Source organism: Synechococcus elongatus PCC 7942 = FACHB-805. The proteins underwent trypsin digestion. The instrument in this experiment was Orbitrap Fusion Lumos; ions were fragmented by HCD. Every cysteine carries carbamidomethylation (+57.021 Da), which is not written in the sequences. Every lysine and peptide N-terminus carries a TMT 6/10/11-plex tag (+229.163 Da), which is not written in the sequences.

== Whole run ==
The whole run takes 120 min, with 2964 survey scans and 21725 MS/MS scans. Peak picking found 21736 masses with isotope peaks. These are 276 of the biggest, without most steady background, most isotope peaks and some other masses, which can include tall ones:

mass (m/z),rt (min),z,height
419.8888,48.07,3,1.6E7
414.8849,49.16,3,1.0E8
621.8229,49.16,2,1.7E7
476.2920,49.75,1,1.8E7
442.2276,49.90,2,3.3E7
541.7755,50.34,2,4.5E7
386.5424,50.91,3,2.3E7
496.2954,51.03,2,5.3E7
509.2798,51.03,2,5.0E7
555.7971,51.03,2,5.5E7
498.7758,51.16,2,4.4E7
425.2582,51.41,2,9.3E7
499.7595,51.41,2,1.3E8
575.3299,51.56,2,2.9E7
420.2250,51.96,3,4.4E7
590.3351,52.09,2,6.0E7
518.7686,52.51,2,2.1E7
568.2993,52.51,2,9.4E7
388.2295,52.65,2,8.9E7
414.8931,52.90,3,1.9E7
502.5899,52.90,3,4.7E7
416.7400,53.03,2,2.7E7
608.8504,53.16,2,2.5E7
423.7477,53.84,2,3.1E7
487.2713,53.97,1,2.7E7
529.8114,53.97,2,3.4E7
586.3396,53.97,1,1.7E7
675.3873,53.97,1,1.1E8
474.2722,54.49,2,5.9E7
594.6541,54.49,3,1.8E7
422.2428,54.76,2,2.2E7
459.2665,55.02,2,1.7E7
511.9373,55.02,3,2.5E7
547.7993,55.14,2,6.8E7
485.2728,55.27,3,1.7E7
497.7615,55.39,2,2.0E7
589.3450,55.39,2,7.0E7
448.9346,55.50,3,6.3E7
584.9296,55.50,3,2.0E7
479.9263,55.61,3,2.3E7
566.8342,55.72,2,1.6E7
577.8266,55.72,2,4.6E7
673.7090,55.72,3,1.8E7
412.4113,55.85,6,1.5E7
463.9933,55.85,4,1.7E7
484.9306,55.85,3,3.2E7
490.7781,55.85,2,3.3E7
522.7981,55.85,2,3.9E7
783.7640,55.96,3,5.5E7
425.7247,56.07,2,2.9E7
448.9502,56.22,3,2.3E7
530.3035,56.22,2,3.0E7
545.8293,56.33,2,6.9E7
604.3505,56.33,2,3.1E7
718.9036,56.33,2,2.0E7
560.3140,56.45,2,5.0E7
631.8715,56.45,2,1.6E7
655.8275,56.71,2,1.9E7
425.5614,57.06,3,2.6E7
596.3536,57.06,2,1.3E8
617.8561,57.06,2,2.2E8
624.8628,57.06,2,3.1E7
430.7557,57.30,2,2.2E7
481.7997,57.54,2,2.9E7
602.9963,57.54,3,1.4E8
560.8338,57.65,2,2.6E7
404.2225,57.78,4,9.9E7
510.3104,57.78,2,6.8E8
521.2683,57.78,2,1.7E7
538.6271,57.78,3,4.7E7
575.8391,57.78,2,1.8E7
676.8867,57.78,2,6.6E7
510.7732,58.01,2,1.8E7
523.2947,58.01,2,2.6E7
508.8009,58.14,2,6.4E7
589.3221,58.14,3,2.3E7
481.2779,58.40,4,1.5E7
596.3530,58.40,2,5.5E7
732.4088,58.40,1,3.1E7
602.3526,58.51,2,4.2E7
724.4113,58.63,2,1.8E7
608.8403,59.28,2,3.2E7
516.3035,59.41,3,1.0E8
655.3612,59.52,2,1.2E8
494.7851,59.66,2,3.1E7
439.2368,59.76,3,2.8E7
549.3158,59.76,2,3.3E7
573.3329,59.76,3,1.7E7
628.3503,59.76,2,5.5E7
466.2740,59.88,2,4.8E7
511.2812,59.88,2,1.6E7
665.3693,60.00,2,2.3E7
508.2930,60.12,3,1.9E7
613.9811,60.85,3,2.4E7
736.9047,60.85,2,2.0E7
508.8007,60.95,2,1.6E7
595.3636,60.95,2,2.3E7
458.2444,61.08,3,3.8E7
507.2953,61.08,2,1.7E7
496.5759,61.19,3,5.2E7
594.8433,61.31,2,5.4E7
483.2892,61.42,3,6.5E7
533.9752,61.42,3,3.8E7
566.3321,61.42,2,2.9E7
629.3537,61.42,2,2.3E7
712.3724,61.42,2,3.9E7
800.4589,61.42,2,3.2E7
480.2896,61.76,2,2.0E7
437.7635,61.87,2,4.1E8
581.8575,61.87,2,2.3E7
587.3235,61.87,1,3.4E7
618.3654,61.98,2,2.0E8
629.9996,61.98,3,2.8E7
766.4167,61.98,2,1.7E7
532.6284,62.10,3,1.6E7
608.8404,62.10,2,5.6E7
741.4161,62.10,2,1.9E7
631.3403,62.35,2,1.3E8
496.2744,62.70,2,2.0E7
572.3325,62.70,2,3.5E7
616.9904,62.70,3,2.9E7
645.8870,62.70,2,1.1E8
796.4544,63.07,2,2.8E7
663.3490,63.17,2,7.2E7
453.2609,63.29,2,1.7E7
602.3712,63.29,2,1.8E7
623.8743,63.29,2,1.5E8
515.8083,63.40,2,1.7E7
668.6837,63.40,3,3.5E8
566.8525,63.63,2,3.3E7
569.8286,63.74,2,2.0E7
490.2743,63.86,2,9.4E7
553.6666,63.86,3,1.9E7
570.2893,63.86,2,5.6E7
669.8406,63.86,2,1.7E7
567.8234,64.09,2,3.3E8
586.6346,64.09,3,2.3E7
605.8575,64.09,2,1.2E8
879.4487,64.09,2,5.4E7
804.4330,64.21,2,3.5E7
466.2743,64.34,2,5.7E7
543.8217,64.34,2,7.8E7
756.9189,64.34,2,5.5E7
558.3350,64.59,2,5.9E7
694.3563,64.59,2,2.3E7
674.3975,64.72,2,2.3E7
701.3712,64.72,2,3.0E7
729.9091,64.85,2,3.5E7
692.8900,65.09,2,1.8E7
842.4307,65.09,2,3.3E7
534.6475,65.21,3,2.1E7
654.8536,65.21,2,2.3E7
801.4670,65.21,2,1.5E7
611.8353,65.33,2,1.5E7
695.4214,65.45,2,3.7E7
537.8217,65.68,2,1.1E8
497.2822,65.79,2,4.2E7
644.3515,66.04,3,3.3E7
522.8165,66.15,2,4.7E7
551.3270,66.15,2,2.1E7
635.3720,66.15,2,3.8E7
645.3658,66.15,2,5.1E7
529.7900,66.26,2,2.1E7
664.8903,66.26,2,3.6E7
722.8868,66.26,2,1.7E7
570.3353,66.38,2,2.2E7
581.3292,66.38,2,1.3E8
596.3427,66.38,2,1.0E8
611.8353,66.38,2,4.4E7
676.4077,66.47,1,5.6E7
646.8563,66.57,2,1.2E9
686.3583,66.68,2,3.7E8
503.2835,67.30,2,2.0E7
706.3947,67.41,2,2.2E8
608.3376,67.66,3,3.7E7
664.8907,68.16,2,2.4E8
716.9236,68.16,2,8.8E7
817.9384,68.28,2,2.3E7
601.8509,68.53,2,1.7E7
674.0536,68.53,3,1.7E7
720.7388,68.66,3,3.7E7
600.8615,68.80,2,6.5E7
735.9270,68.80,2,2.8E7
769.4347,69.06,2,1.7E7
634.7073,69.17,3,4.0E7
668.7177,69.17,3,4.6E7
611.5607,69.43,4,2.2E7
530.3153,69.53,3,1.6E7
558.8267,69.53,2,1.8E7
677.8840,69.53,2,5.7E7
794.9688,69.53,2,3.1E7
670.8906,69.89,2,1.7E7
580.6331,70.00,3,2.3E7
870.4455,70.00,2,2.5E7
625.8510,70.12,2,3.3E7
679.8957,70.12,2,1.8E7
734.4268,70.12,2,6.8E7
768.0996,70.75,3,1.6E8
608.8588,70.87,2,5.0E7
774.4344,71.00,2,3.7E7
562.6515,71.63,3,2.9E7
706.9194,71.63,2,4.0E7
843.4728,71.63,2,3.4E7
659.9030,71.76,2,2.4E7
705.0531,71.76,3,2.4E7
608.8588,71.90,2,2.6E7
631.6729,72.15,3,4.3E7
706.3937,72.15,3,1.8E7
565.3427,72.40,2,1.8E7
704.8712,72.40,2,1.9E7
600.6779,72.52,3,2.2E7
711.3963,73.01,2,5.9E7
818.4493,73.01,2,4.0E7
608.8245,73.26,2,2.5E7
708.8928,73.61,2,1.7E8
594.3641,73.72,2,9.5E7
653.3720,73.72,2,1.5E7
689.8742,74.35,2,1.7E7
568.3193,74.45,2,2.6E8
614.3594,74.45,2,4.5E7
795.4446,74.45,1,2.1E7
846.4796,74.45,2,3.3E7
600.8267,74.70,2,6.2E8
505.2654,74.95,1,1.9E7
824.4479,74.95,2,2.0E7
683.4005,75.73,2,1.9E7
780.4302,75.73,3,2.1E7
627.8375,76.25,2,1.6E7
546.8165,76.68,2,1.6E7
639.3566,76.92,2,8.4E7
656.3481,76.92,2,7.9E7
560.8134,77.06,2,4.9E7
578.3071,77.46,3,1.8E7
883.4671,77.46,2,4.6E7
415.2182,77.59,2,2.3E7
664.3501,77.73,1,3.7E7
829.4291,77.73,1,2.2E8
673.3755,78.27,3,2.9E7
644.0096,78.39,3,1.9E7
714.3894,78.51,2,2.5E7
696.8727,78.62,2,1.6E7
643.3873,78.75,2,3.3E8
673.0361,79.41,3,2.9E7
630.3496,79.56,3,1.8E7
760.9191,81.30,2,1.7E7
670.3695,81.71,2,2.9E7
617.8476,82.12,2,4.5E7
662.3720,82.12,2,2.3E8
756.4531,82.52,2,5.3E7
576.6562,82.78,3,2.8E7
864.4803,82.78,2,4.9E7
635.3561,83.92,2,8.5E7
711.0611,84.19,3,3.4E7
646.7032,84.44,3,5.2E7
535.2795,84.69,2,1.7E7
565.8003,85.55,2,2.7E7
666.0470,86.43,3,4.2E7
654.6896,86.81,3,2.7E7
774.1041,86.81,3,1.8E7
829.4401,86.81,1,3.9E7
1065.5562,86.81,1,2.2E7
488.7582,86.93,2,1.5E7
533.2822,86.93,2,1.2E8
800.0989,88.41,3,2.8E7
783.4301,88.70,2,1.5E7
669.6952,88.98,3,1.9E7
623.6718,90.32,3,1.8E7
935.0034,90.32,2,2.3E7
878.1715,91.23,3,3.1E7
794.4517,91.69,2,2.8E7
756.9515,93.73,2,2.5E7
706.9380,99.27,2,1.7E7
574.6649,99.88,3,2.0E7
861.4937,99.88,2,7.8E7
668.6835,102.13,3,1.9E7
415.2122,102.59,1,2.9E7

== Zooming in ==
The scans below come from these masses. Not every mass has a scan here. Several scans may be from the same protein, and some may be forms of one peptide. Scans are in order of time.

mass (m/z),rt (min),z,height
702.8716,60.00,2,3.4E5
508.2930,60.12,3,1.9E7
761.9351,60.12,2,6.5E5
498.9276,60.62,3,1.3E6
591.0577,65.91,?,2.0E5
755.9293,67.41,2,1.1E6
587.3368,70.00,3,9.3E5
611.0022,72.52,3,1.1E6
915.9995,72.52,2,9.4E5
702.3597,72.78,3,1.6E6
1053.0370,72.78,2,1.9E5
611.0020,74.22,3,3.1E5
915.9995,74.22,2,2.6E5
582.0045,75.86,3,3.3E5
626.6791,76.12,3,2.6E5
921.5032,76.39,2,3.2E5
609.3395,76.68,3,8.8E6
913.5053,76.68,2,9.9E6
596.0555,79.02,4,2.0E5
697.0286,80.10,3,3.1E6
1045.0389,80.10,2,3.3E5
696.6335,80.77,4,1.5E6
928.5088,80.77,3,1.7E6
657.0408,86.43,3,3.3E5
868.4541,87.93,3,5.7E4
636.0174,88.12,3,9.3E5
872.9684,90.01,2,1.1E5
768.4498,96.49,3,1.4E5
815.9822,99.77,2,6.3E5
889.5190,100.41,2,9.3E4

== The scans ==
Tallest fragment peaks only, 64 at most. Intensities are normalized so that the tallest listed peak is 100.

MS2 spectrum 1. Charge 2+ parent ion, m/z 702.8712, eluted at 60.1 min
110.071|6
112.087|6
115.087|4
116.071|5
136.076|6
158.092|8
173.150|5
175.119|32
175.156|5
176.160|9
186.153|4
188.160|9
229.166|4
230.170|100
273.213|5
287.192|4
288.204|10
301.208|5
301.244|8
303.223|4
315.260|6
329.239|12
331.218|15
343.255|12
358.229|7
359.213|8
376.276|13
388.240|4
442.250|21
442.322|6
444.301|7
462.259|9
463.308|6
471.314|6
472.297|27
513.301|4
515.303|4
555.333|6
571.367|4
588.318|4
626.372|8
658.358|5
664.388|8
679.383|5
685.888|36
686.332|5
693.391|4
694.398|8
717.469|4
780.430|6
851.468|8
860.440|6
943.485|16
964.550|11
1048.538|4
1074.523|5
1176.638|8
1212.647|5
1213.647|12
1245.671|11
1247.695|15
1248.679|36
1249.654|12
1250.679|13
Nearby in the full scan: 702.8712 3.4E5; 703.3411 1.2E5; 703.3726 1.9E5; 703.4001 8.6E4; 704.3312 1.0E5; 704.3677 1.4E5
Best candidate: TMPATEQELR
P(correct): 99%
From: Uncharacterized protein (Synpcc7942_0547, Q31QU0)
What each peak is:
112.087,imm R-NH3
158.092,y1-NH3
175.119,y1
230.170,intact tag
288.204,y2
303.223,a1
331.218,b1
462.259,b2
860.440,b6
943.485,y8
1074.523,y9

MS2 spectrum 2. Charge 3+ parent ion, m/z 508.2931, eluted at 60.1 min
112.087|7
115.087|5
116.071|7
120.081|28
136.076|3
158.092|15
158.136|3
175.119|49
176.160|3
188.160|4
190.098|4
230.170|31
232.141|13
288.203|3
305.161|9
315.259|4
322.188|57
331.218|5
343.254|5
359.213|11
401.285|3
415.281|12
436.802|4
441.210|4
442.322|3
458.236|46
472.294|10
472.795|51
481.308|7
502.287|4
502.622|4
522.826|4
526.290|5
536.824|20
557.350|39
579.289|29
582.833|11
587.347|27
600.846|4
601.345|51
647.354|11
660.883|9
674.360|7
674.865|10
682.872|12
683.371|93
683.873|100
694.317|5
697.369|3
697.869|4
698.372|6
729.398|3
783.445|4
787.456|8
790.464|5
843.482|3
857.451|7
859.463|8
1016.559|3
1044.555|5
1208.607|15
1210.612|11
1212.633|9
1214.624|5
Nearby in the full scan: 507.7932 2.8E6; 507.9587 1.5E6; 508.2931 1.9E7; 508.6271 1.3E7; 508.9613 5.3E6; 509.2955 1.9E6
Best candidate: ELKDQEFR
P(correct): 99%
From: Alanine dehydrogenase (Synpcc7942_1760, Q31MC9)
What each peak is:
112.087,imm R-NH3
120.081,imm F
158.092,y1-NH3
175.119,y1
230.170,intact tag
305.161,y2-NH3
322.188,y2
331.218,a1
359.213,b1
415.281,b3²⁺
472.294,b2
472.795,b4²⁺
502.287,precursor-H2O³⁺
502.622,precursor-NH3³⁺
526.290,y6²⁺
536.824,b5²⁺
579.289,y4
582.833,y7²⁺
601.345,b6²⁺
694.317,y5

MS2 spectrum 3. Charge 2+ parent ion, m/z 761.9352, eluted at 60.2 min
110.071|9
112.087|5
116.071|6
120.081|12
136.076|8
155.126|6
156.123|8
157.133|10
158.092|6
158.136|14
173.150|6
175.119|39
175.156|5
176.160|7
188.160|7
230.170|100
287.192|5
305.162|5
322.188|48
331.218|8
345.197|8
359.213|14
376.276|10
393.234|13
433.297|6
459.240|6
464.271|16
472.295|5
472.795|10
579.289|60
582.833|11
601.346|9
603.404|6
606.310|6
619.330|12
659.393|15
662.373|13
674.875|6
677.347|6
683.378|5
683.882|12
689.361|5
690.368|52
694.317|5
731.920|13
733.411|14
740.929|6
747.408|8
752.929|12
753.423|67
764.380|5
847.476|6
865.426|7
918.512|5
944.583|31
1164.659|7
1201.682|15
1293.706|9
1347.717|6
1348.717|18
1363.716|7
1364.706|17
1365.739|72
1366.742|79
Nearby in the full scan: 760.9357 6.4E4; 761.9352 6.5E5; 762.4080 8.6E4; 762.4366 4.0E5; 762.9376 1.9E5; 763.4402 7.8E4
Same neutral mass as scan 2, in a different charge state and at about the same time. The peaks in common include that scan's b2, b4²⁺, b6²⁺, y1, y2, y4, y5 and y7²⁺.
Best candidate: ELKDQEFR
P(correct): 99%
From: Alanine dehydrogenase (Synpcc7942_1760, Q31MC9)
What each peak is:
112.087,imm R-NH3
120.081,imm F
158.092,y1-NH3
175.119,y1
230.170,intact tag
305.162,y2-NH3
322.188,y2
331.218,a1
359.213,b1
472.295,b2
472.795,b4²⁺
579.289,y4
582.833,y7²⁺
601.346,b6²⁺
674.875,b7²⁺
694.317,y5
752.929,precursor-H2O²⁺
753.423,precursor-NH3²⁺
944.583,b4
1164.659,y7
1201.682,b6

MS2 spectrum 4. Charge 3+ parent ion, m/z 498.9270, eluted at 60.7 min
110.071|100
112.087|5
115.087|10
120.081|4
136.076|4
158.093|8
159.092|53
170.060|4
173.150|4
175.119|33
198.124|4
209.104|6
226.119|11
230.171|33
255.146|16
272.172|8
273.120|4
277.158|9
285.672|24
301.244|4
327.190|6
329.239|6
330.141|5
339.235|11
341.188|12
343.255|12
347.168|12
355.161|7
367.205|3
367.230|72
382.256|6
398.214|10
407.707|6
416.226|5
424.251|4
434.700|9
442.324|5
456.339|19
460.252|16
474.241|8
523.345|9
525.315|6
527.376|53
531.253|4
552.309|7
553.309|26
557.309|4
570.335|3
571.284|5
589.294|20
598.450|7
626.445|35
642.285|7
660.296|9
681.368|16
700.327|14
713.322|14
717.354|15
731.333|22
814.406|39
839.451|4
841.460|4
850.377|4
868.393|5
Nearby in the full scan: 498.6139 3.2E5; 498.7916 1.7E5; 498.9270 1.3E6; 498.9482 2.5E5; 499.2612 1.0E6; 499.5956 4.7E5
Best candidate: HWQPQELGDR
P(correct): 99%
From: Ribosomal protein L11 methyltransferase (prmA, Q31N39)
What each peak is:
110.071,imm H
112.087,imm R-NH3
158.093,y1-NH3
159.092,imm W
175.119,y1
198.124,internal QP-CO
226.119,internal QP
230.171,intact tag
273.120,y2-NH3
277.158,b2²⁺
330.141,y3-NH3
339.235,a1
341.188,b3²⁺
347.168,y3
355.161,internal PQE
367.230,b1
407.707,y7²⁺
460.252,y4
525.315,a2
553.309,b2
571.284,y5-H2O
589.294,y5
681.368,b3
700.327,y6-NH3
717.354,y6
814.406,y7

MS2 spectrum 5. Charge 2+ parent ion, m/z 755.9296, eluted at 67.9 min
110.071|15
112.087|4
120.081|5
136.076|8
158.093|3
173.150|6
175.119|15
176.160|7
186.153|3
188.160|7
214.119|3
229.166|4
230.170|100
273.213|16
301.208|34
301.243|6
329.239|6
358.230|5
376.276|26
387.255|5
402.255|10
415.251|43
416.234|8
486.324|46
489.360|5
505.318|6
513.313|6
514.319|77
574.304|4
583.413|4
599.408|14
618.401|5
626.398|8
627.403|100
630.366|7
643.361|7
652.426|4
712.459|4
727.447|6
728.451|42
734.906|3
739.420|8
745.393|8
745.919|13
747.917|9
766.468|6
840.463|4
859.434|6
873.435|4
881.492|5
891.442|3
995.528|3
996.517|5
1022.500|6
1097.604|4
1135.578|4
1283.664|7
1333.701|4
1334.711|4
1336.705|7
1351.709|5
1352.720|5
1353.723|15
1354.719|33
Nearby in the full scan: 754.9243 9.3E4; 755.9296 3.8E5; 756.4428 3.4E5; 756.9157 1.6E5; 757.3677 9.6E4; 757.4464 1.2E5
Best candidate: ATIN[+0.9840]DNYLK
P(correct): 98%
From: LL-diaminopimelate aminotransferase (dapL, Q31PY6)
What each peak is:
136.076,imm Y
230.170,intact tag
273.213,a1
301.208,b1
376.276,y1
402.255,b2
489.360,y2
630.366,b4
652.426,y3
745.393,b5
766.468,y4
859.434,b6
881.492,y5
996.517,y6
1022.500,b7
1135.578,b8

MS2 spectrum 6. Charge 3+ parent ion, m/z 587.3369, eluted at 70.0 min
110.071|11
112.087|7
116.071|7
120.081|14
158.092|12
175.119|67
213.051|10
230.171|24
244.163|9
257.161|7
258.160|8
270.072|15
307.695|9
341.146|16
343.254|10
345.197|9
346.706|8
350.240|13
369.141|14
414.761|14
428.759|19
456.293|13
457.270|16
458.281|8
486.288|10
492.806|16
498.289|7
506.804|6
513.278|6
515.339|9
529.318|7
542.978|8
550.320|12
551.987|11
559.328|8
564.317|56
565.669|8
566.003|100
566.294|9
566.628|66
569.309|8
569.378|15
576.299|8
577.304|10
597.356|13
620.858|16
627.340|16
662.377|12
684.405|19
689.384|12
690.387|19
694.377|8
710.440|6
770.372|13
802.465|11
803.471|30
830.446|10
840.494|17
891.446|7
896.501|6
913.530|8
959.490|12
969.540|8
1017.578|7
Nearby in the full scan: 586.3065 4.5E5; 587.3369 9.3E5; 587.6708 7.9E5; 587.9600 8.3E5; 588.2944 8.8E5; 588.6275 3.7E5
Best candidate: REVIEGVDLM[+15.9949]VVR
P(correct): 99%
From: 3-isopropylmalate dehydrogenase (leuB, Q31N34)
What each peak is:
112.087,imm R-NH3
158.092,y1-NH3
175.119,y1
230.171,intact tag
257.161,y2-NH3
258.160,b2²⁺
307.695,b3²⁺
428.759,b5²⁺
456.293,y4-CH4SO
457.270,b6²⁺
498.289,b2-NH3
506.804,b7²⁺
564.317,b8²⁺
566.003,precursor-CH4SO³⁺
569.378,y5-CH4SO
597.356,b3-NH3
620.858,b9²⁺
684.405,y6-CH4SO
694.377,b10²⁺
710.440,b4-NH3
830.446,y7-NH3
840.494,y8-CH4SO
896.501,b6-NH3
913.530,b6
969.540,y9-CH4SO

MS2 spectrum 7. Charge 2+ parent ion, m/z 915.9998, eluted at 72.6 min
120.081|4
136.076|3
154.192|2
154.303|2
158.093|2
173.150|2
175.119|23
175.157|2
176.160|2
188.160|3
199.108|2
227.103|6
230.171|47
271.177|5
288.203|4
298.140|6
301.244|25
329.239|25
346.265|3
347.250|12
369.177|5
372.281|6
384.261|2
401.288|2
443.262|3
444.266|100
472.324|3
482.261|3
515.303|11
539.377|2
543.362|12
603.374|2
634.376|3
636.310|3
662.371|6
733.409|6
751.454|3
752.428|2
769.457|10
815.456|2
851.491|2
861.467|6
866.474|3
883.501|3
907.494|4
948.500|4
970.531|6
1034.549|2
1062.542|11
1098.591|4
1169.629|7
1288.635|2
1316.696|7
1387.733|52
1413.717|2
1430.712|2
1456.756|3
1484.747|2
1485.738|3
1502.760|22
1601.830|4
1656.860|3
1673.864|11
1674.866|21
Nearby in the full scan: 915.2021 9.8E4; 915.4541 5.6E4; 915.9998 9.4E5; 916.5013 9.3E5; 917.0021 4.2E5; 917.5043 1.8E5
Best candidate: VN[+0.9840]AFAQSNPEAAIIR
P(correct): 99%
From: LL-diaminopimelate aminotransferase (dapL, Q31PY6)
What each peak is:
120.081,imm F
158.093,y1-NH3
175.119,y1
199.108,internal PE-CO
227.103,internal PE
230.171,intact tag
271.177,y2-NH3
288.203,y2
298.140,internal PEA
301.244,a1
329.239,b1
369.177,internal PEAA
384.261,y3-NH3
401.288,y3
444.266,b2
472.324,y4
482.261,internal PEAAI
515.303,b3
543.362,y5
634.376,a4
662.371,b4
733.409,b5
751.454,y7-H2O
752.428,y7-NH3
769.457,y7
861.467,b6
866.474,y8-NH3
883.501,y8
907.494,precursor-NH3²⁺
948.500,b7
970.531,y9
1034.549,a8
1062.542,b8
1098.591,y10
1169.629,y11
1288.635,b10
1316.696,y12
1387.733,y13
1430.712,b12
1484.747,y14-H2O
1485.738,y14-NH3
1502.760,y14

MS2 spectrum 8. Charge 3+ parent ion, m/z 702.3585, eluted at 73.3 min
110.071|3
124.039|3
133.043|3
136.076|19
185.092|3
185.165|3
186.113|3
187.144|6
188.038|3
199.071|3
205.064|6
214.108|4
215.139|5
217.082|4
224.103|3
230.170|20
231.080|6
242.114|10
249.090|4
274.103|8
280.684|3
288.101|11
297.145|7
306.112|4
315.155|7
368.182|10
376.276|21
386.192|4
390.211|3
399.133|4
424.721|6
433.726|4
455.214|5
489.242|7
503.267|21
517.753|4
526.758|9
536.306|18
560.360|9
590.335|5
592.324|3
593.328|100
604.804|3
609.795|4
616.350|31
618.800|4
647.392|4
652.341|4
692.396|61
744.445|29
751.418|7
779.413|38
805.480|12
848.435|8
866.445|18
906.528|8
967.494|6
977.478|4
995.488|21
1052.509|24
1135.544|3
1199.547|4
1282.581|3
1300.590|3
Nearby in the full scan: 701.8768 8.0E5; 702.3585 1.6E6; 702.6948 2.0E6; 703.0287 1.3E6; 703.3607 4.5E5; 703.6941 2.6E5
Best candidate: TGDLYSEGM[+15.9949]TLVGCK
P(correct): 99%
From: 3-isopropylmalate dehydrogenase (leuB, Q31N34)
What each peak is:
133.043,imm C(cam)
136.076,imm Y
187.144,internal TL-CO
199.071,internal SE-H2O
205.064,internal GM[+15.9949]
215.139,internal TL
217.082,internal SE
230.170,intact tag
231.080,internal M[+15.9949]T-H2O
249.090,internal M[+15.9949]T
274.103,internal SEG
288.101,internal GM[+15.9949]T-H2O
306.112,internal GM[+15.9949]T
376.276,y1
503.267,b3
536.306,y2
593.328,y3
616.350,b4
692.396,y4
751.418,a5
779.413,b5
805.480,y5
848.435,b6-H2O
866.445,b6
906.528,y6
967.494,a7
977.478,b7-H2O
995.488,b7
1052.509,b8
1135.544,b9-CH4SO
1199.547,b9
1282.581,b10-H2O
1300.590,b10

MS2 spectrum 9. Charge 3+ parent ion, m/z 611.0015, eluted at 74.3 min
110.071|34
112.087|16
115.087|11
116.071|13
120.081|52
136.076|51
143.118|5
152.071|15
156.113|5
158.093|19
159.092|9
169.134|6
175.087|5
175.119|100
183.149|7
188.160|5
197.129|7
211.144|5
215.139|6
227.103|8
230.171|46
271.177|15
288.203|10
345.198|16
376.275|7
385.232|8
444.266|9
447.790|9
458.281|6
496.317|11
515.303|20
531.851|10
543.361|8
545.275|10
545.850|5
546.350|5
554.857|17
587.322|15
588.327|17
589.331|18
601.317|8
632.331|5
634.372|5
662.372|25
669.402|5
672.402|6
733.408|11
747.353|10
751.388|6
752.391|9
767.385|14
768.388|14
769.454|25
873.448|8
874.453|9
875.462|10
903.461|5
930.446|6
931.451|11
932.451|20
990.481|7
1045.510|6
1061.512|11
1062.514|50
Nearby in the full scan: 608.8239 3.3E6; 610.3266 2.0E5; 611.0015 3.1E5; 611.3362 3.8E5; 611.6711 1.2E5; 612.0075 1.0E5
The same neutral mass as scan 7, in a different charge state, but 2 min later. Shared peaks include that scan's b2, b3, b4, b5, y1, y2, y5 and y7.
Best candidate: VN[+0.9840]AFAQSNPEAAIIR
P(correct): 95%
From: LL-diaminopimelate aminotransferase (dapL, Q31PY6)
What each peak is:
112.087,imm R-NH3
120.081,imm F
158.093,y1-NH3
175.119,y1
227.103,internal PE
230.171,intact tag
271.177,y2-NH3
288.203,y2
385.232,y7²⁺
444.266,b2
515.303,b3
543.361,y5
634.372,a4
662.372,b4
672.402,y6
733.408,b5
769.454,y7
1045.510,b8-NH3

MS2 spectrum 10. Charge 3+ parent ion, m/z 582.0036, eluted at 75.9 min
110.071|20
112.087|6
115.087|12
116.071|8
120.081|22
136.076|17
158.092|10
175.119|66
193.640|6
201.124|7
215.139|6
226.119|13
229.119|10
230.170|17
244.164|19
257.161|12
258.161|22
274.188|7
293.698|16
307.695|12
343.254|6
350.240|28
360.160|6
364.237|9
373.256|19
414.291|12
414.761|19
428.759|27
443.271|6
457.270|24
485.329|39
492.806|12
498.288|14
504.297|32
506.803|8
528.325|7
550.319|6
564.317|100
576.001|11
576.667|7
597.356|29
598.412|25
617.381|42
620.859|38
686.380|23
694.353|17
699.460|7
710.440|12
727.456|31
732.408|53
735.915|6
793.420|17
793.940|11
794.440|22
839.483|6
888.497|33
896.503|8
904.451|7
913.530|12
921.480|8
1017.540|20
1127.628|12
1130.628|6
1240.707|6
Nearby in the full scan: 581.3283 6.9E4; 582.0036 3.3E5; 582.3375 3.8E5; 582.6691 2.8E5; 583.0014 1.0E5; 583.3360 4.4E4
Relative to scan 6, this peptide measures about 16.00 Da lighter. Shared peaks include scan 6's b3²⁺, b5²⁺, b6, b6²⁺, b7²⁺, b8²⁺, b9²⁺ and y1. Shifted by that mass, divided by the ion's charge: that scan's b10²⁺ to 686.380.
Best candidate: REVIEGVDLMVVR
P(correct): 99%
From: 3-isopropylmalate dehydrogenase (leuB, Q31N34)
What each peak is:
112.087,imm R-NH3
158.092,y1-NH3
175.119,y1
193.640,b1²⁺
201.124,internal EV-CO
229.119,internal EV
230.170,intact tag
257.161,y2-NH3
258.161,b2²⁺
274.188,y2
307.695,b3²⁺
360.160,internal DLM
364.237,b4²⁺
373.256,y3
428.759,b5²⁺
443.271,internal LMVV
457.270,b6²⁺
498.288,b2-NH3
504.297,y4
506.803,b7²⁺
564.317,b8²⁺
576.001,precursor-H2O³⁺
597.356,b3-NH3
617.381,y5
620.859,b9²⁺
686.380,b10²⁺
710.440,b4-NH3
732.408,y6
735.915,b11²⁺
839.483,b5-NH3
888.497,y8
896.503,b6-NH3
913.530,b6
1017.540,y9
1127.628,b8
1130.628,y10
1240.707,b9

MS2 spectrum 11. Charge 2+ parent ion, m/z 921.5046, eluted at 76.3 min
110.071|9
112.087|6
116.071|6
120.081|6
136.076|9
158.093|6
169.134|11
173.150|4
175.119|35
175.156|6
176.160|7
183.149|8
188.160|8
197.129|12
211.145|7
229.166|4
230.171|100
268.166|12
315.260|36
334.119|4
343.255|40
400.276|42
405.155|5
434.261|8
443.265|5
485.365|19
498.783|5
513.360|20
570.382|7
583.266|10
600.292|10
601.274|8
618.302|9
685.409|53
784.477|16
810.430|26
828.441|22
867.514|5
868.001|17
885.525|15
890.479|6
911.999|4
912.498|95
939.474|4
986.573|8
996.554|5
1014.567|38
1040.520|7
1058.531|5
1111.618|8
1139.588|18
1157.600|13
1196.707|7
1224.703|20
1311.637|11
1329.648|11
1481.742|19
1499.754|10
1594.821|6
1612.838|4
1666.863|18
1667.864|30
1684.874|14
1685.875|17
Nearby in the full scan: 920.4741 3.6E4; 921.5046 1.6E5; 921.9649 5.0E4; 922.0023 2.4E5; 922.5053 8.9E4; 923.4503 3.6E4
Best candidate: LGIGDVTEPLP[+15.9949]VACR
P(correct): 65%
From: LL-diaminopimelate aminotransferase (dapL, Q31PY6), if the peptide is right
What each peak is:
112.087,imm R-NH3
158.093,y1-NH3
175.119,y1
183.149,internal PL-CO
211.145,internal PL
230.171,intact tag
315.260,a1
343.255,b1
400.276,b2
485.365,a3
513.360,b3
570.382,b4
601.274,y5-NH3
618.302,y5
685.409,b5
784.477,b6
828.441,y7
867.514,b7-H2O
885.525,b7
912.498,precursor-H2O²⁺
939.474,y8-H2O
986.573,a8
996.554,b8-H2O
1014.567,b8
1040.520,y9-H2O
1058.531,y9
1111.618,b9
1139.588,y10-H2O
1157.600,y10
1196.707,a10
1224.703,b10
1311.637,y12-H2O
1329.648,y12
1481.742,y14-H2O
1499.754,y14

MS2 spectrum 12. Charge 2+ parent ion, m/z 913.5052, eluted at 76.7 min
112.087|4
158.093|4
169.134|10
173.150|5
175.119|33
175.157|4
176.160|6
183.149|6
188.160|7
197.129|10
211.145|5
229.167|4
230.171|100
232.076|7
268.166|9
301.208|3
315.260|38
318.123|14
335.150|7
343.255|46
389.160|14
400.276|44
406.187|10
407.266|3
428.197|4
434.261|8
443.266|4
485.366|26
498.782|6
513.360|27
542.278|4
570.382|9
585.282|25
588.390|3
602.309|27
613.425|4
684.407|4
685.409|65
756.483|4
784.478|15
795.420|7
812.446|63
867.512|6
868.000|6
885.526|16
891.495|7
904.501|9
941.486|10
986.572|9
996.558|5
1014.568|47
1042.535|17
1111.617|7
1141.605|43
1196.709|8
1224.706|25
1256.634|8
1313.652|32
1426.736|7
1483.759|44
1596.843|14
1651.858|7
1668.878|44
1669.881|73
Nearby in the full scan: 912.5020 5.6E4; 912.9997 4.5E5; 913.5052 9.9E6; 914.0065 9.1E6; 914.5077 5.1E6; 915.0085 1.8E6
Best candidate: LGIGDVTEPLPVACR
P(correct): 99%
From: LL-diaminopimelate aminotransferase (dapL, Q31PY6)
What each peak is:
112.087,imm R-NH3
158.093,y1-NH3
169.134,internal PV-CO
175.119,y1
183.149,internal PL-CO
197.129,internal PV
211.145,internal PL
230.171,intact tag
232.076,internal AC
268.166,internal PVA
315.260,a1
318.123,y2-NH3
335.150,y2
343.255,b1
389.160,y3-NH3
400.276,b2
406.187,y3
407.266,internal PLPV
428.197,internal PVAC
485.366,a3
513.360,b3
570.382,b4
585.282,y5-NH3
602.309,y5
685.409,b5
756.483,a6
784.478,b6
795.420,y7-NH3
812.446,y7
867.512,b7-H2O
885.526,b7
904.501,precursor-H2O²⁺
941.486,y8
986.572,a8
996.558,b8-H2O
1014.568,b8
1042.535,y9
1111.617,b9
1141.605,y10
1196.709,a10
1224.706,b10
1256.634,y11
1313.652,y12
1426.736,y13
1483.759,y14

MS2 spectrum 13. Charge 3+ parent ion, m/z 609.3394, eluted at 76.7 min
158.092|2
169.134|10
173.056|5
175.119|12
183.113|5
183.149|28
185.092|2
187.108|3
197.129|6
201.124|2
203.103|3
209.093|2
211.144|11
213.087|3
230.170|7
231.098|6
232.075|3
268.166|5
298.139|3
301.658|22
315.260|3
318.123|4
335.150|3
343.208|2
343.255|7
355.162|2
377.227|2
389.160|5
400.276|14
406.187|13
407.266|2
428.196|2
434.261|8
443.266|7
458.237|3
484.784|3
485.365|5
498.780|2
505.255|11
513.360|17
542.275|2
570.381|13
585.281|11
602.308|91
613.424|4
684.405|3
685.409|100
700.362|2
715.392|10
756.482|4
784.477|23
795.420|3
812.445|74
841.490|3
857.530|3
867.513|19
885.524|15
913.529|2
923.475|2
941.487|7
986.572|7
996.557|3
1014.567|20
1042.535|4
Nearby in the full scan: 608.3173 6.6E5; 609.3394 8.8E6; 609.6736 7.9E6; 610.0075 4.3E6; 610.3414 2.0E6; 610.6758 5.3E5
Same neutral mass as scan 12, at another charge and at about the same time. Shared peaks include that scan's b8, y1, y2, y3, y5, y7, y8 and y9.
Best candidate: LGIGDVTEPLPVACR
P(correct): 99%
From: LL-diaminopimelate aminotransferase (dapL, Q31PY6)
What each peak is:
158.092,y1-NH3
169.134,internal PV-CO
173.056,internal GD
175.119,y1
183.113,internal VT-H2O
183.149,internal PL-CO
197.129,internal PV
201.124,internal VT
203.103,internal TE-CO
211.144,internal PL
213.087,internal TE-H2O
230.170,intact tag
231.098,internal TE
232.075,internal AC
268.166,internal PVA
301.658,y5²⁺
315.260,a1
318.123,y2-NH3
335.150,y2
343.255,b1
389.160,y3-NH3
400.276,b2
406.187,y3
407.266,internal PLPV
428.196,internal PVAC
485.365,a3
505.255,y4
513.360,b3
570.381,b4
585.281,y5-NH3
602.308,y5
685.409,b5
715.392,y6
756.482,a6
784.477,b6
795.420,y7-NH3
812.445,y7
857.530,a7
867.513,b7-H2O
885.524,b7
923.475,y8-H2O
941.487,y8
986.572,a8
996.557,b8-H2O
1014.567,b8
1042.535,y9

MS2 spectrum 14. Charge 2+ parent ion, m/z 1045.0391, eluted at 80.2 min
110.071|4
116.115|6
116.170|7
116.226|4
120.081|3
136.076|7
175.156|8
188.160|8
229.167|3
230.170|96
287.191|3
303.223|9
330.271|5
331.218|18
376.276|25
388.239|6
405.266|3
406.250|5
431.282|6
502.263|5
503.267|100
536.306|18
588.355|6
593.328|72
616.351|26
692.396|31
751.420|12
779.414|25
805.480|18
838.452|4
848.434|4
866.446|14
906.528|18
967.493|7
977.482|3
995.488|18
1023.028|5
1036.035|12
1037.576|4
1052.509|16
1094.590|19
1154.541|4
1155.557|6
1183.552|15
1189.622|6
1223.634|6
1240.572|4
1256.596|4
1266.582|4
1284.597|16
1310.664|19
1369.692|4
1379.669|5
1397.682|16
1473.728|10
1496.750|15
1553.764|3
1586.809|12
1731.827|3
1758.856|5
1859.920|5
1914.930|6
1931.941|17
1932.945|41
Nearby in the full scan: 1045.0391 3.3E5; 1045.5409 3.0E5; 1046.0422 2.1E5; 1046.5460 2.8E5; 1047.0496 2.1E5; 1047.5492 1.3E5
Against scan 8, the neutral mass is about 15.99 Da lighter. The peaks in common include that scan's b7, b8, y1, y2, y3, y4, y5 and y6. Moved by the same mass: scan 8's b9 to 1183.552, b10 to 1284.597.
Best candidate: TGDLYSEGMTLVGCK
P(correct): 99%
From: 3-isopropylmalate dehydrogenase (leuB, Q31N34)
What each peak is:
136.076,imm Y
230.170,intact tag
303.223,a1
331.218,b1
376.276,y1
388.239,b2
503.267,b3
536.306,y2
588.355,a4
593.328,y3
616.351,b4
692.396,y4
751.420,a5
779.414,b5
805.480,y5
838.452,a6
848.434,b6-H2O
866.446,b6
906.528,y6
967.493,a7
977.482,b7-H2O
995.488,b7
1036.035,precursor-H2O²⁺
1037.576,y7
1052.509,b8
1094.590,y8
1155.557,a9
1183.552,b9
1223.634,y9
1256.596,a10
1266.582,b10-H2O
1284.597,b10
1310.664,y10
1369.692,a11
1379.669,b11-H2O
1397.682,b11
1473.728,y11
1496.750,b12
1553.764,b13
1586.809,y12
1758.856,y14

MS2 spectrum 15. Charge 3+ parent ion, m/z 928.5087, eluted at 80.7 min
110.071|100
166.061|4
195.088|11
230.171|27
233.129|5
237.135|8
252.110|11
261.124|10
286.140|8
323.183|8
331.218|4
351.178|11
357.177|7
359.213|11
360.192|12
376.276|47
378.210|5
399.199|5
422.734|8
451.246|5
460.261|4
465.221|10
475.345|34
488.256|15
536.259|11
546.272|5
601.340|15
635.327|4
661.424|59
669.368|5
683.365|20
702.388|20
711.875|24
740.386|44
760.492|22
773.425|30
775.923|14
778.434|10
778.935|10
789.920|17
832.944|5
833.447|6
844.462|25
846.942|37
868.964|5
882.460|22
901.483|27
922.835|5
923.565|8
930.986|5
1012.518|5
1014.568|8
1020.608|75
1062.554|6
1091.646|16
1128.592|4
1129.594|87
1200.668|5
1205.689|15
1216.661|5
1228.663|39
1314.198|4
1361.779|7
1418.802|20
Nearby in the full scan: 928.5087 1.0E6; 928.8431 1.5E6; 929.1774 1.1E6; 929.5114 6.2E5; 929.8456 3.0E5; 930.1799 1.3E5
Best candidate: EELTAAGLDVHGGVNAPYVWVK
P(correct): 99%
From: LL-diaminopimelate aminotransferase (dapL, Q31PY6)
What each peak is:
110.071,imm H
195.088,internal HG
230.171,intact tag
233.129,internal PY-CO
237.135,internal VH
252.110,internal HGG
261.124,internal PY
286.140,internal GLD
331.218,y3²⁺
351.178,internal VHGG
357.177,internal AGLD
359.213,b1
360.192,internal PYV
376.276,y1
460.261,a2
475.345,y2
488.256,b2
546.272,internal PYVW
601.340,b3
661.424,y3
683.365,b11²⁺
702.388,b4
711.875,b12²⁺
740.386,b13²⁺
760.492,y4
773.425,b5
778.434,y12²⁺
778.935,y12²⁺ iso1
789.920,b14²⁺
844.462,b6
846.942,b15²⁺
882.460,b16²⁺
901.483,b7
922.835,precursor-NH3³⁺
930.986,b17²⁺
1012.518,b18²⁺
1014.568,b8
1020.608,y6
1091.646,y7
1129.594,b9
1200.668,a10
1205.689,y8
1228.663,b10
1361.779,y10
1418.802,y11

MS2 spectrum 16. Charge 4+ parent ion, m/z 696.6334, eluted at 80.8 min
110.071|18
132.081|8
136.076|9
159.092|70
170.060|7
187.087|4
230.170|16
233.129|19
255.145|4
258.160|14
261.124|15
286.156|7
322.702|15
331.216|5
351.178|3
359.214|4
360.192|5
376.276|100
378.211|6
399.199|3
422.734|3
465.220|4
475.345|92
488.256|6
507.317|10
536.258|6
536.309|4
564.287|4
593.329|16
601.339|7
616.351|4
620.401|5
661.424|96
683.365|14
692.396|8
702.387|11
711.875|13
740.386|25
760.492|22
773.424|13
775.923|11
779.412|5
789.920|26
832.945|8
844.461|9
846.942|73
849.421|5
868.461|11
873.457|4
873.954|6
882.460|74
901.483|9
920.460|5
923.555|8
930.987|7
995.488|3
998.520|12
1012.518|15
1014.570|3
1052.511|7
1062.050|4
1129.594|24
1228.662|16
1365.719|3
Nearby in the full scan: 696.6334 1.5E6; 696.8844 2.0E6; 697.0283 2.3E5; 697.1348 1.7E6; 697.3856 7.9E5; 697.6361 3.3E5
Same neutral mass as scan 15, at another charge and at about the same time. Shared peaks include scan 15's b16²⁺, b17²⁺, b18²⁺, y1, y2, y3, y3²⁺ and y4.
Best candidate: EELTAAGLDVHGGVNAPYVWVK
P(correct): 99%
From: LL-diaminopimelate aminotransferase (dapL, Q31PY6)
What each peak is:
110.071,imm H
136.076,imm Y
159.092,imm W
230.170,intact tag
233.129,internal PY-CO
258.160,internal VW-CO
261.124,internal PY
286.156,internal VW
322.702,y3-NH3²⁺
331.216,y3²⁺
351.178,internal VHGG
359.214,b1
360.192,internal PYV
376.276,y1
475.345,y2
488.256,b2
601.339,b3
661.424,y3
683.365,b11²⁺
702.387,b4
711.875,b12²⁺
740.386,b13²⁺
760.492,y4
773.424,b5
789.920,b14²⁺
844.461,b6
846.942,b15²⁺
873.457,b16-H2O²⁺
873.954,b16-NH3²⁺
882.460,b16²⁺
901.483,b7
923.555,y5
930.987,b17²⁺
1012.518,b18²⁺
1014.570,b8
1062.050,b19²⁺
1129.594,b9
1228.662,b10
1365.719,b11

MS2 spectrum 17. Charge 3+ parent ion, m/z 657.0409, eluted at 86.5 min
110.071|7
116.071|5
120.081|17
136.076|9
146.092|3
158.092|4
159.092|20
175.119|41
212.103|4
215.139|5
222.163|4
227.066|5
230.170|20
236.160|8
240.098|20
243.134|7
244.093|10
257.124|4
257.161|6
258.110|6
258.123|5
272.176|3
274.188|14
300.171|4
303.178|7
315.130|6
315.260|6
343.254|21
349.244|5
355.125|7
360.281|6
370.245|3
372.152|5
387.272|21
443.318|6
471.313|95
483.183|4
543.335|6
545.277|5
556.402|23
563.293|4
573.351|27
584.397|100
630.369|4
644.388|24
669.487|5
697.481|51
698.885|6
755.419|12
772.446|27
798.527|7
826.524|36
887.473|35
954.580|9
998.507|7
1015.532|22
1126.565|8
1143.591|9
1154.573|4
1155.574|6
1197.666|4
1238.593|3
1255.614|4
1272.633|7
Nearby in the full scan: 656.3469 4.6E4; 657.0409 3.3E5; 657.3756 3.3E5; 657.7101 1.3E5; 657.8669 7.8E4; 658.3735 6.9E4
Best candidate: LQILEQQDQAWLVR
P(correct): 99%
From: NlpC/P60 domain-containing protein (Synpcc7942_0825, Q31Q12)
What each peak is:
158.092,y1-NH3
159.092,imm W
175.119,y1
215.139,internal LE-CO
230.170,intact tag
240.098,internal EQ-H2O
243.134,internal LE
244.093,internal QD
257.124,internal QQ
257.161,y2-NH3
258.110,internal EQ
258.123,internal AW
272.176,internal WL-CO
274.188,y2
300.171,internal WL
315.130,internal DQA
315.260,a1
343.254,b1
370.245,y3-NH3
372.152,internal QQD
387.272,y3
443.318,a2
471.313,b2
556.402,a3
563.293,y9-H2O²⁺
573.351,y4
584.397,b3
644.388,y5
669.487,a4
697.481,b4
755.419,y6-NH3
772.446,y6
798.527,a5
826.524,b5
887.473,y7
954.580,b6
998.507,y8-NH3
1015.532,y8
1126.565,y9-NH3
1143.591,y9
1197.666,b8
1255.614,y10-NH3
1272.633,y10

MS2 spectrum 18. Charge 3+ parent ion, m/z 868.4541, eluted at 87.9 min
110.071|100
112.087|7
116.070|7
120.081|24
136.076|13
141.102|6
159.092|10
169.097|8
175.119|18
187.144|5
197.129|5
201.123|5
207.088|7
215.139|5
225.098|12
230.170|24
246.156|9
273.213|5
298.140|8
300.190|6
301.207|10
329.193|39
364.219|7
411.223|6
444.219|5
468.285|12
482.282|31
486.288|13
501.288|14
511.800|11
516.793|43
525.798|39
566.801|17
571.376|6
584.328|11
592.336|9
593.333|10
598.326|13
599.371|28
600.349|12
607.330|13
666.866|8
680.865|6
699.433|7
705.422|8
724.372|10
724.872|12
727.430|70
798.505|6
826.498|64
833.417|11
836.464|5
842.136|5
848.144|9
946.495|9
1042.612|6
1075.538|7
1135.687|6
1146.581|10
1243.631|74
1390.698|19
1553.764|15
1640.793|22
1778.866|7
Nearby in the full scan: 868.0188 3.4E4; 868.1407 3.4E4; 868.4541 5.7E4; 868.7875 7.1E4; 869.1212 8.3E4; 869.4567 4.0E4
Best candidate: AQGLQVHSYFPAELWEETIR
P(correct): 99%
From: Ribosomal protein L11 methyltransferase (prmA, Q31N39)
What each peak is:
110.071,imm H
112.087,imm R-NH3
120.081,imm F
136.076,imm Y
141.102,internal PA-CO
159.092,imm W
169.097,internal PA
175.119,y1
187.144,internal TI-CO
197.129,internal TI-H2O
207.088,internal HS-H2O
215.139,internal TI
225.098,internal HS
230.170,intact tag
273.213,a1
298.140,internal PAE
301.207,b1
411.223,internal PAEL
482.282,b7²⁺
486.288,b3
516.793,b8-H2O²⁺
525.798,b8²⁺
571.376,a4
598.326,b9-H2O²⁺
599.371,b4
607.330,b9²⁺
680.865,b10²⁺
699.433,a5
727.430,b5
798.505,a6
826.498,b6
833.417,y6
946.495,y7
1075.538,y8
1146.581,y9
1243.631,y10
1390.698,y11
1553.764,y12
1640.793,y13

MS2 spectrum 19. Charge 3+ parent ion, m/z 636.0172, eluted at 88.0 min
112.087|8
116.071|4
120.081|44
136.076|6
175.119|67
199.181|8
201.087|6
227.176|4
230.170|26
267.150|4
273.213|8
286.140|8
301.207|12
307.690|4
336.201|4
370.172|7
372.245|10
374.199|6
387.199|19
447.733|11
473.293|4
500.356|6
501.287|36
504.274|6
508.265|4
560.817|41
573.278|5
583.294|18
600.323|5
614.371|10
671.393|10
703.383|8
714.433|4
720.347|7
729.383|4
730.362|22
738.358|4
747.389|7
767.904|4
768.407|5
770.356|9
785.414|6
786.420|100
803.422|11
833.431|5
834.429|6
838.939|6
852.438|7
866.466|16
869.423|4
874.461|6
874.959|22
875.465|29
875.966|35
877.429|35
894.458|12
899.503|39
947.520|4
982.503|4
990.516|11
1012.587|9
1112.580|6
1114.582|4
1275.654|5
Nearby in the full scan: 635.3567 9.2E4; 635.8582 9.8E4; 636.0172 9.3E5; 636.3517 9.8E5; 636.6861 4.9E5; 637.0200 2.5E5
Best candidate: AAELGDLIFFGRPDR
P(correct): 99%
From: NlpC/P60 domain-containing protein (Synpcc7942_0825, Q31Q12)
What each peak is:
112.087,imm R-NH3
120.081,imm F
175.119,y1
199.181,internal LI-CO
201.087,internal AE
227.176,internal LI
230.170,intact tag
273.213,a1
286.140,internal LGD
301.207,b1
370.172,y3-NH3
372.245,b2
374.199,y6²⁺
387.199,y3
447.733,y7²⁺
473.293,a3
501.287,b3
504.274,y8²⁺
560.817,y9²⁺
583.294,y5-NH3
600.323,y5
614.371,b4
671.393,b5
703.383,y12²⁺
729.383,y6-H2O
730.362,y6-NH3
747.389,y6
767.904,y13²⁺
768.407,b6-H2O
786.420,b6
803.422,y14²⁺
866.466,b14²⁺
877.429,y7-NH3
894.458,y7
899.503,b7
990.516,y8-NH3
1012.587,b8
1275.654,y11-NH3
Further peaks fit a co-eluting peptide: DYFDVLIR/2 at m/z 635.36, with y4 500.356, b2 508.265, b4 770.356, b5 869.423, b6 982.503

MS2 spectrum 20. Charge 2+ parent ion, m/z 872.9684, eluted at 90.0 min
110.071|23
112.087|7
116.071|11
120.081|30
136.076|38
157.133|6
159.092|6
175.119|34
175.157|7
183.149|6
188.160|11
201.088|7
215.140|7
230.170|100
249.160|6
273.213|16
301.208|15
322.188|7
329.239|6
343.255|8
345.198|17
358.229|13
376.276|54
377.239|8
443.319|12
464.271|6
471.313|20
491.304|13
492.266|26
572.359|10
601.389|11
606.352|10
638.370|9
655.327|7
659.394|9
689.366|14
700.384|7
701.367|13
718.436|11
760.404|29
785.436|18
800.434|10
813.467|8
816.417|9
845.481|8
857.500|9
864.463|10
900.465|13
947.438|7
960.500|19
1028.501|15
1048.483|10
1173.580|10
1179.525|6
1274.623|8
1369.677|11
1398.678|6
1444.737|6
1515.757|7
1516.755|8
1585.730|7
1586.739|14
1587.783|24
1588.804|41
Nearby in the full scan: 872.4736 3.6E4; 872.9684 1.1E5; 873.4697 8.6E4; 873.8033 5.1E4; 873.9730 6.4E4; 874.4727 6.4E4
Best candidate: AGLTSWDFFDK
P(correct): 99%
From: LL-diaminopimelate aminotransferase (dapL, Q31PY6)
What each peak is:
120.081,imm F
159.092,imm W
230.170,intact tag
273.213,a1
301.208,b1
358.229,b2
376.276,y1
443.319,a3
471.313,b3
491.304,y2
572.359,b4
638.370,y3
659.394,b5
785.436,y4
845.481,b6
864.463,precursor-NH3²⁺
900.465,y5
960.500,b7
1173.580,y7
1274.623,y8
1369.677,b10
1444.737,y10

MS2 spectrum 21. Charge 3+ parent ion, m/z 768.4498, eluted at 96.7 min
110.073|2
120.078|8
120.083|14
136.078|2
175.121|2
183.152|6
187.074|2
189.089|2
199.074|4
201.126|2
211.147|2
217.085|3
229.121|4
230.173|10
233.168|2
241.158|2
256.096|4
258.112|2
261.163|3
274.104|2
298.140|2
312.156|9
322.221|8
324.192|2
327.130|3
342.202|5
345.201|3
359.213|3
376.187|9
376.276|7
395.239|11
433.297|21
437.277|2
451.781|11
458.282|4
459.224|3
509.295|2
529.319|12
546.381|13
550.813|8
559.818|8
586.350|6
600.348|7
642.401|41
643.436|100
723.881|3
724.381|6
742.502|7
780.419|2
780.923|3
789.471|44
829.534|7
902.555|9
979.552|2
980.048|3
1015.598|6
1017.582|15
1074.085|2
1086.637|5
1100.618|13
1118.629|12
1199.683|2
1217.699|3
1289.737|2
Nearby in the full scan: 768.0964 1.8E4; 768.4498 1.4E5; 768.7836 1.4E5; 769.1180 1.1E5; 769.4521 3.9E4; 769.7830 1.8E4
Best candidate: EVAIFLDTVAGESVPLGK
P(correct): 99%
From: Uncharacterized protein (Synpcc7942_0742, Q31Q95)
What each peak is:
120.083,imm F
183.152,internal PL-CO
187.074,internal GE
189.089,internal DT-CO
199.074,internal DT-H2O
201.126,internal TV
211.147,internal PL
217.085,internal DT
229.121,internal LD
230.173,intact tag
233.168,internal IF-CO
256.096,internal GES-H2O
258.112,internal AGE
261.163,internal IF
274.104,internal GES
322.221,y4²⁺
359.213,b1
376.187,internal FLD
376.276,y1
433.297,y2
458.282,b2
529.319,b3
546.381,y3
642.401,b4
643.436,y4
742.502,y5
789.471,b5
829.534,y6
902.555,b6
1015.598,y8
1017.582,b7
1086.637,y9
1100.618,b8-H2O
1118.629,b8
1199.683,b9-H2O
1217.699,b9

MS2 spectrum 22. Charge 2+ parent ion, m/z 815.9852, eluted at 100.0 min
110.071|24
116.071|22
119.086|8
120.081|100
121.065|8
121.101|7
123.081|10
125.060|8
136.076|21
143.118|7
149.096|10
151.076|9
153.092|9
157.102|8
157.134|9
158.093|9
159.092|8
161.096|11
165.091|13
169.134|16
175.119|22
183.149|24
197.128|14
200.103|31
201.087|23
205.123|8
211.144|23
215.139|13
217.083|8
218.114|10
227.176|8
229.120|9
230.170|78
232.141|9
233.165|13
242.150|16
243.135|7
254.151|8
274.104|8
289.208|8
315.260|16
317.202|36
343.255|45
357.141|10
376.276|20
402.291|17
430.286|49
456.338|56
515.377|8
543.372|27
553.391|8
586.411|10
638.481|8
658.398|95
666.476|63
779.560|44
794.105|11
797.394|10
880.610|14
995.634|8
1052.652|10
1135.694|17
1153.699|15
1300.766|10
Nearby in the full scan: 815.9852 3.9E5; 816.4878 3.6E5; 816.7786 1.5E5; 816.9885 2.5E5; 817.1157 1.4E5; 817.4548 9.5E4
Best candidate: ILPLLTDGTFLQA
P(correct): 99%
From: Glucokinase (glk, Q31RR6)
What each peak is:
120.081,imm F
200.103,y2-H2O
201.087,y2-NH3
218.114,y2
230.170,intact tag
274.104,internal TDG
315.260,a1
343.255,b1
456.338,b2
553.391,b3
638.481,a4
666.476,b4
779.560,b5
880.610,b6
995.634,b7
1052.652,b8
1135.694,b9-H2O
1153.699,b9
1300.766,b10

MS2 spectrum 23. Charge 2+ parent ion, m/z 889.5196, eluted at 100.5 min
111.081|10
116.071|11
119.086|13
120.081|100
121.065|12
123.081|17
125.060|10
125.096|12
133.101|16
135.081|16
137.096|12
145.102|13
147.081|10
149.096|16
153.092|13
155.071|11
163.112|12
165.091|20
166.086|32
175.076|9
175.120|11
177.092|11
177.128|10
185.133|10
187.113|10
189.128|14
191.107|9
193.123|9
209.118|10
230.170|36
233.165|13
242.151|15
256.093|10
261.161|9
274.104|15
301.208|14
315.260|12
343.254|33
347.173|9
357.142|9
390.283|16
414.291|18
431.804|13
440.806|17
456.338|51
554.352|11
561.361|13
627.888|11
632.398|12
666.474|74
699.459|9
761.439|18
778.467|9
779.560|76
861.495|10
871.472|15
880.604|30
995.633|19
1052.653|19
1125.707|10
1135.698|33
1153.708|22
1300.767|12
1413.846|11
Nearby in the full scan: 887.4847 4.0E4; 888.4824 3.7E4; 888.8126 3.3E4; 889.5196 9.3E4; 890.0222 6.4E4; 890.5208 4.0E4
Compared with scan 22, the neutral mass is about 147.07 Da heavier. Shared peaks include that scan's b2, b4, b5, b6, b7, b8, b9 and b10.
Best candidate: ILPLLTDGTFLQAF
P(correct): 99%
From: Glucokinase (glk, Q31RR6)
What each peak is:
120.081,imm F
166.086,y1
230.170,intact tag
233.165,internal FL-CO
242.151,internal LQ
256.093,internal TDG-H2O
261.161,internal FL
274.104,internal TDG
315.260,a1
343.254,b1
347.173,y3-H2O
456.338,b2
666.474,b4
779.560,b5
880.604,b6
995.633,b7
1052.653,b8
1125.707,a9
1135.698,b9-H2O
1153.708,b9
1300.767,b10
1413.846,b11

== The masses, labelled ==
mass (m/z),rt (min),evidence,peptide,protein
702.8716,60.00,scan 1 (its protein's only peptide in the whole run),TMPATEQELR,Uncharacterized protein (Q31QU0) (rests on one peptide)
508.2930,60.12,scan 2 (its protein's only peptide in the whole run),ELKDQEFR,Alanine dehydrogenase (Q31MC9) (rests on one peptide)
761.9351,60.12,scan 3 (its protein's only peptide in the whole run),ELKDQEFR,Alanine dehydrogenase (Q31MC9) (rests on one peptide)
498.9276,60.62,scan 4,HWQPQELGDR,prmA
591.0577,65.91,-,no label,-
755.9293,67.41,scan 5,ATIN[+0.9840]DNYLK,dapL
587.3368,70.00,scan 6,REVIEGVDLM[+15.9949]VVR,leuB
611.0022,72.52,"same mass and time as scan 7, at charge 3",VN[+0.9840]AFAQSNPEAAIIR,dapL
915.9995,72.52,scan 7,VN[+0.9840]AFAQSNPEAAIIR,dapL
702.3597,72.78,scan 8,TGDLYSEGM[+15.9949]TLVGCK,leuB
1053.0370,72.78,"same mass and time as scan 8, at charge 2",TGDLYSEGM[+15.9949]TLVGCK,leuB
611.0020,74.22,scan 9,VN[+0.9840]AFAQSNPEAAIIR,dapL
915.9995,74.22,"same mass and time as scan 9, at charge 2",VN[+0.9840]AFAQSNPEAAIIR,dapL
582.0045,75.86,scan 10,REVIEGVDLMVVR,leuB
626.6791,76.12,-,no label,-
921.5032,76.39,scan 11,LGIGDVTEPLP[+15.9949]VACR (uncertain),"dapL, if the peptide is right"
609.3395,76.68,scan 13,LGIGDVTEPLPVACR,dapL
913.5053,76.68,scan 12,LGIGDVTEPLPVACR,dapL
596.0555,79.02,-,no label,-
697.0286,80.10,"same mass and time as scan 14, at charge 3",TGDLYSEGMTLVGCK,leuB
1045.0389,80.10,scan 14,TGDLYSEGMTLVGCK,leuB
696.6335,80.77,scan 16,EELTAAGLDVHGGVNAPYVWVK,dapL
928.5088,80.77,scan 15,EELTAAGLDVHGGVNAPYVWVK,dapL
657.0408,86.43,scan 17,LQILEQQDQAWLVR,NlpC/P60 domain-containing protein (Q31Q12)
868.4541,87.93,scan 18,AQGLQVHSYFPAELWEETIR,prmA
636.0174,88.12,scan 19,AAELGDLIFFGRPDR,NlpC/P60 domain-containing protein (Q31Q12)
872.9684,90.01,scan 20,AGLTSWDFFDK,dapL
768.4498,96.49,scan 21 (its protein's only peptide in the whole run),EVAIFLDTVAGESVPLGK,Uncharacterized protein (Q31Q95) (rests on one peptide)
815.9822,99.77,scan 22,ILPLLTDGTFLQA,glk
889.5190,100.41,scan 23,ILPLLTDGTFLQAF,glk

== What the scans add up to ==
- Scans 4 and 18: 2 peptides of Ribosomal protein L11 methyltransferase (prmA, Q31N39). These scans cover residues 40-59 and 97-106 of its 299 residues.
- Scans 5, 7, 9, 12, 13, 15, 16 and 20: 5 peptides of LL-diaminopimelate aminotransferase (dapL, Q31PY6). These scans cover residues 2-10, 24-53, 330-351 and 354-364 of its 411 residues. Scan 11 may belong here too.
- Scans 6, 8, 10 and 14: 2 peptides of 3-isopropylmalate dehydrogenase (leuB, Q31N34). These scans cover residues 124-136 and 335-349 of its 365 residues.
- Scans 17 and 19: 2 peptides of NlpC/P60 domain-containing protein (Synpcc7942_0825, Q31Q12). These scans cover residues 34-47 and 149-163 of its 232 residues.
- Scans 22 and 23: 2 peptides of Glucokinase (glk, Q31RR6). These scans cover residues 293-306 of its 345 residues.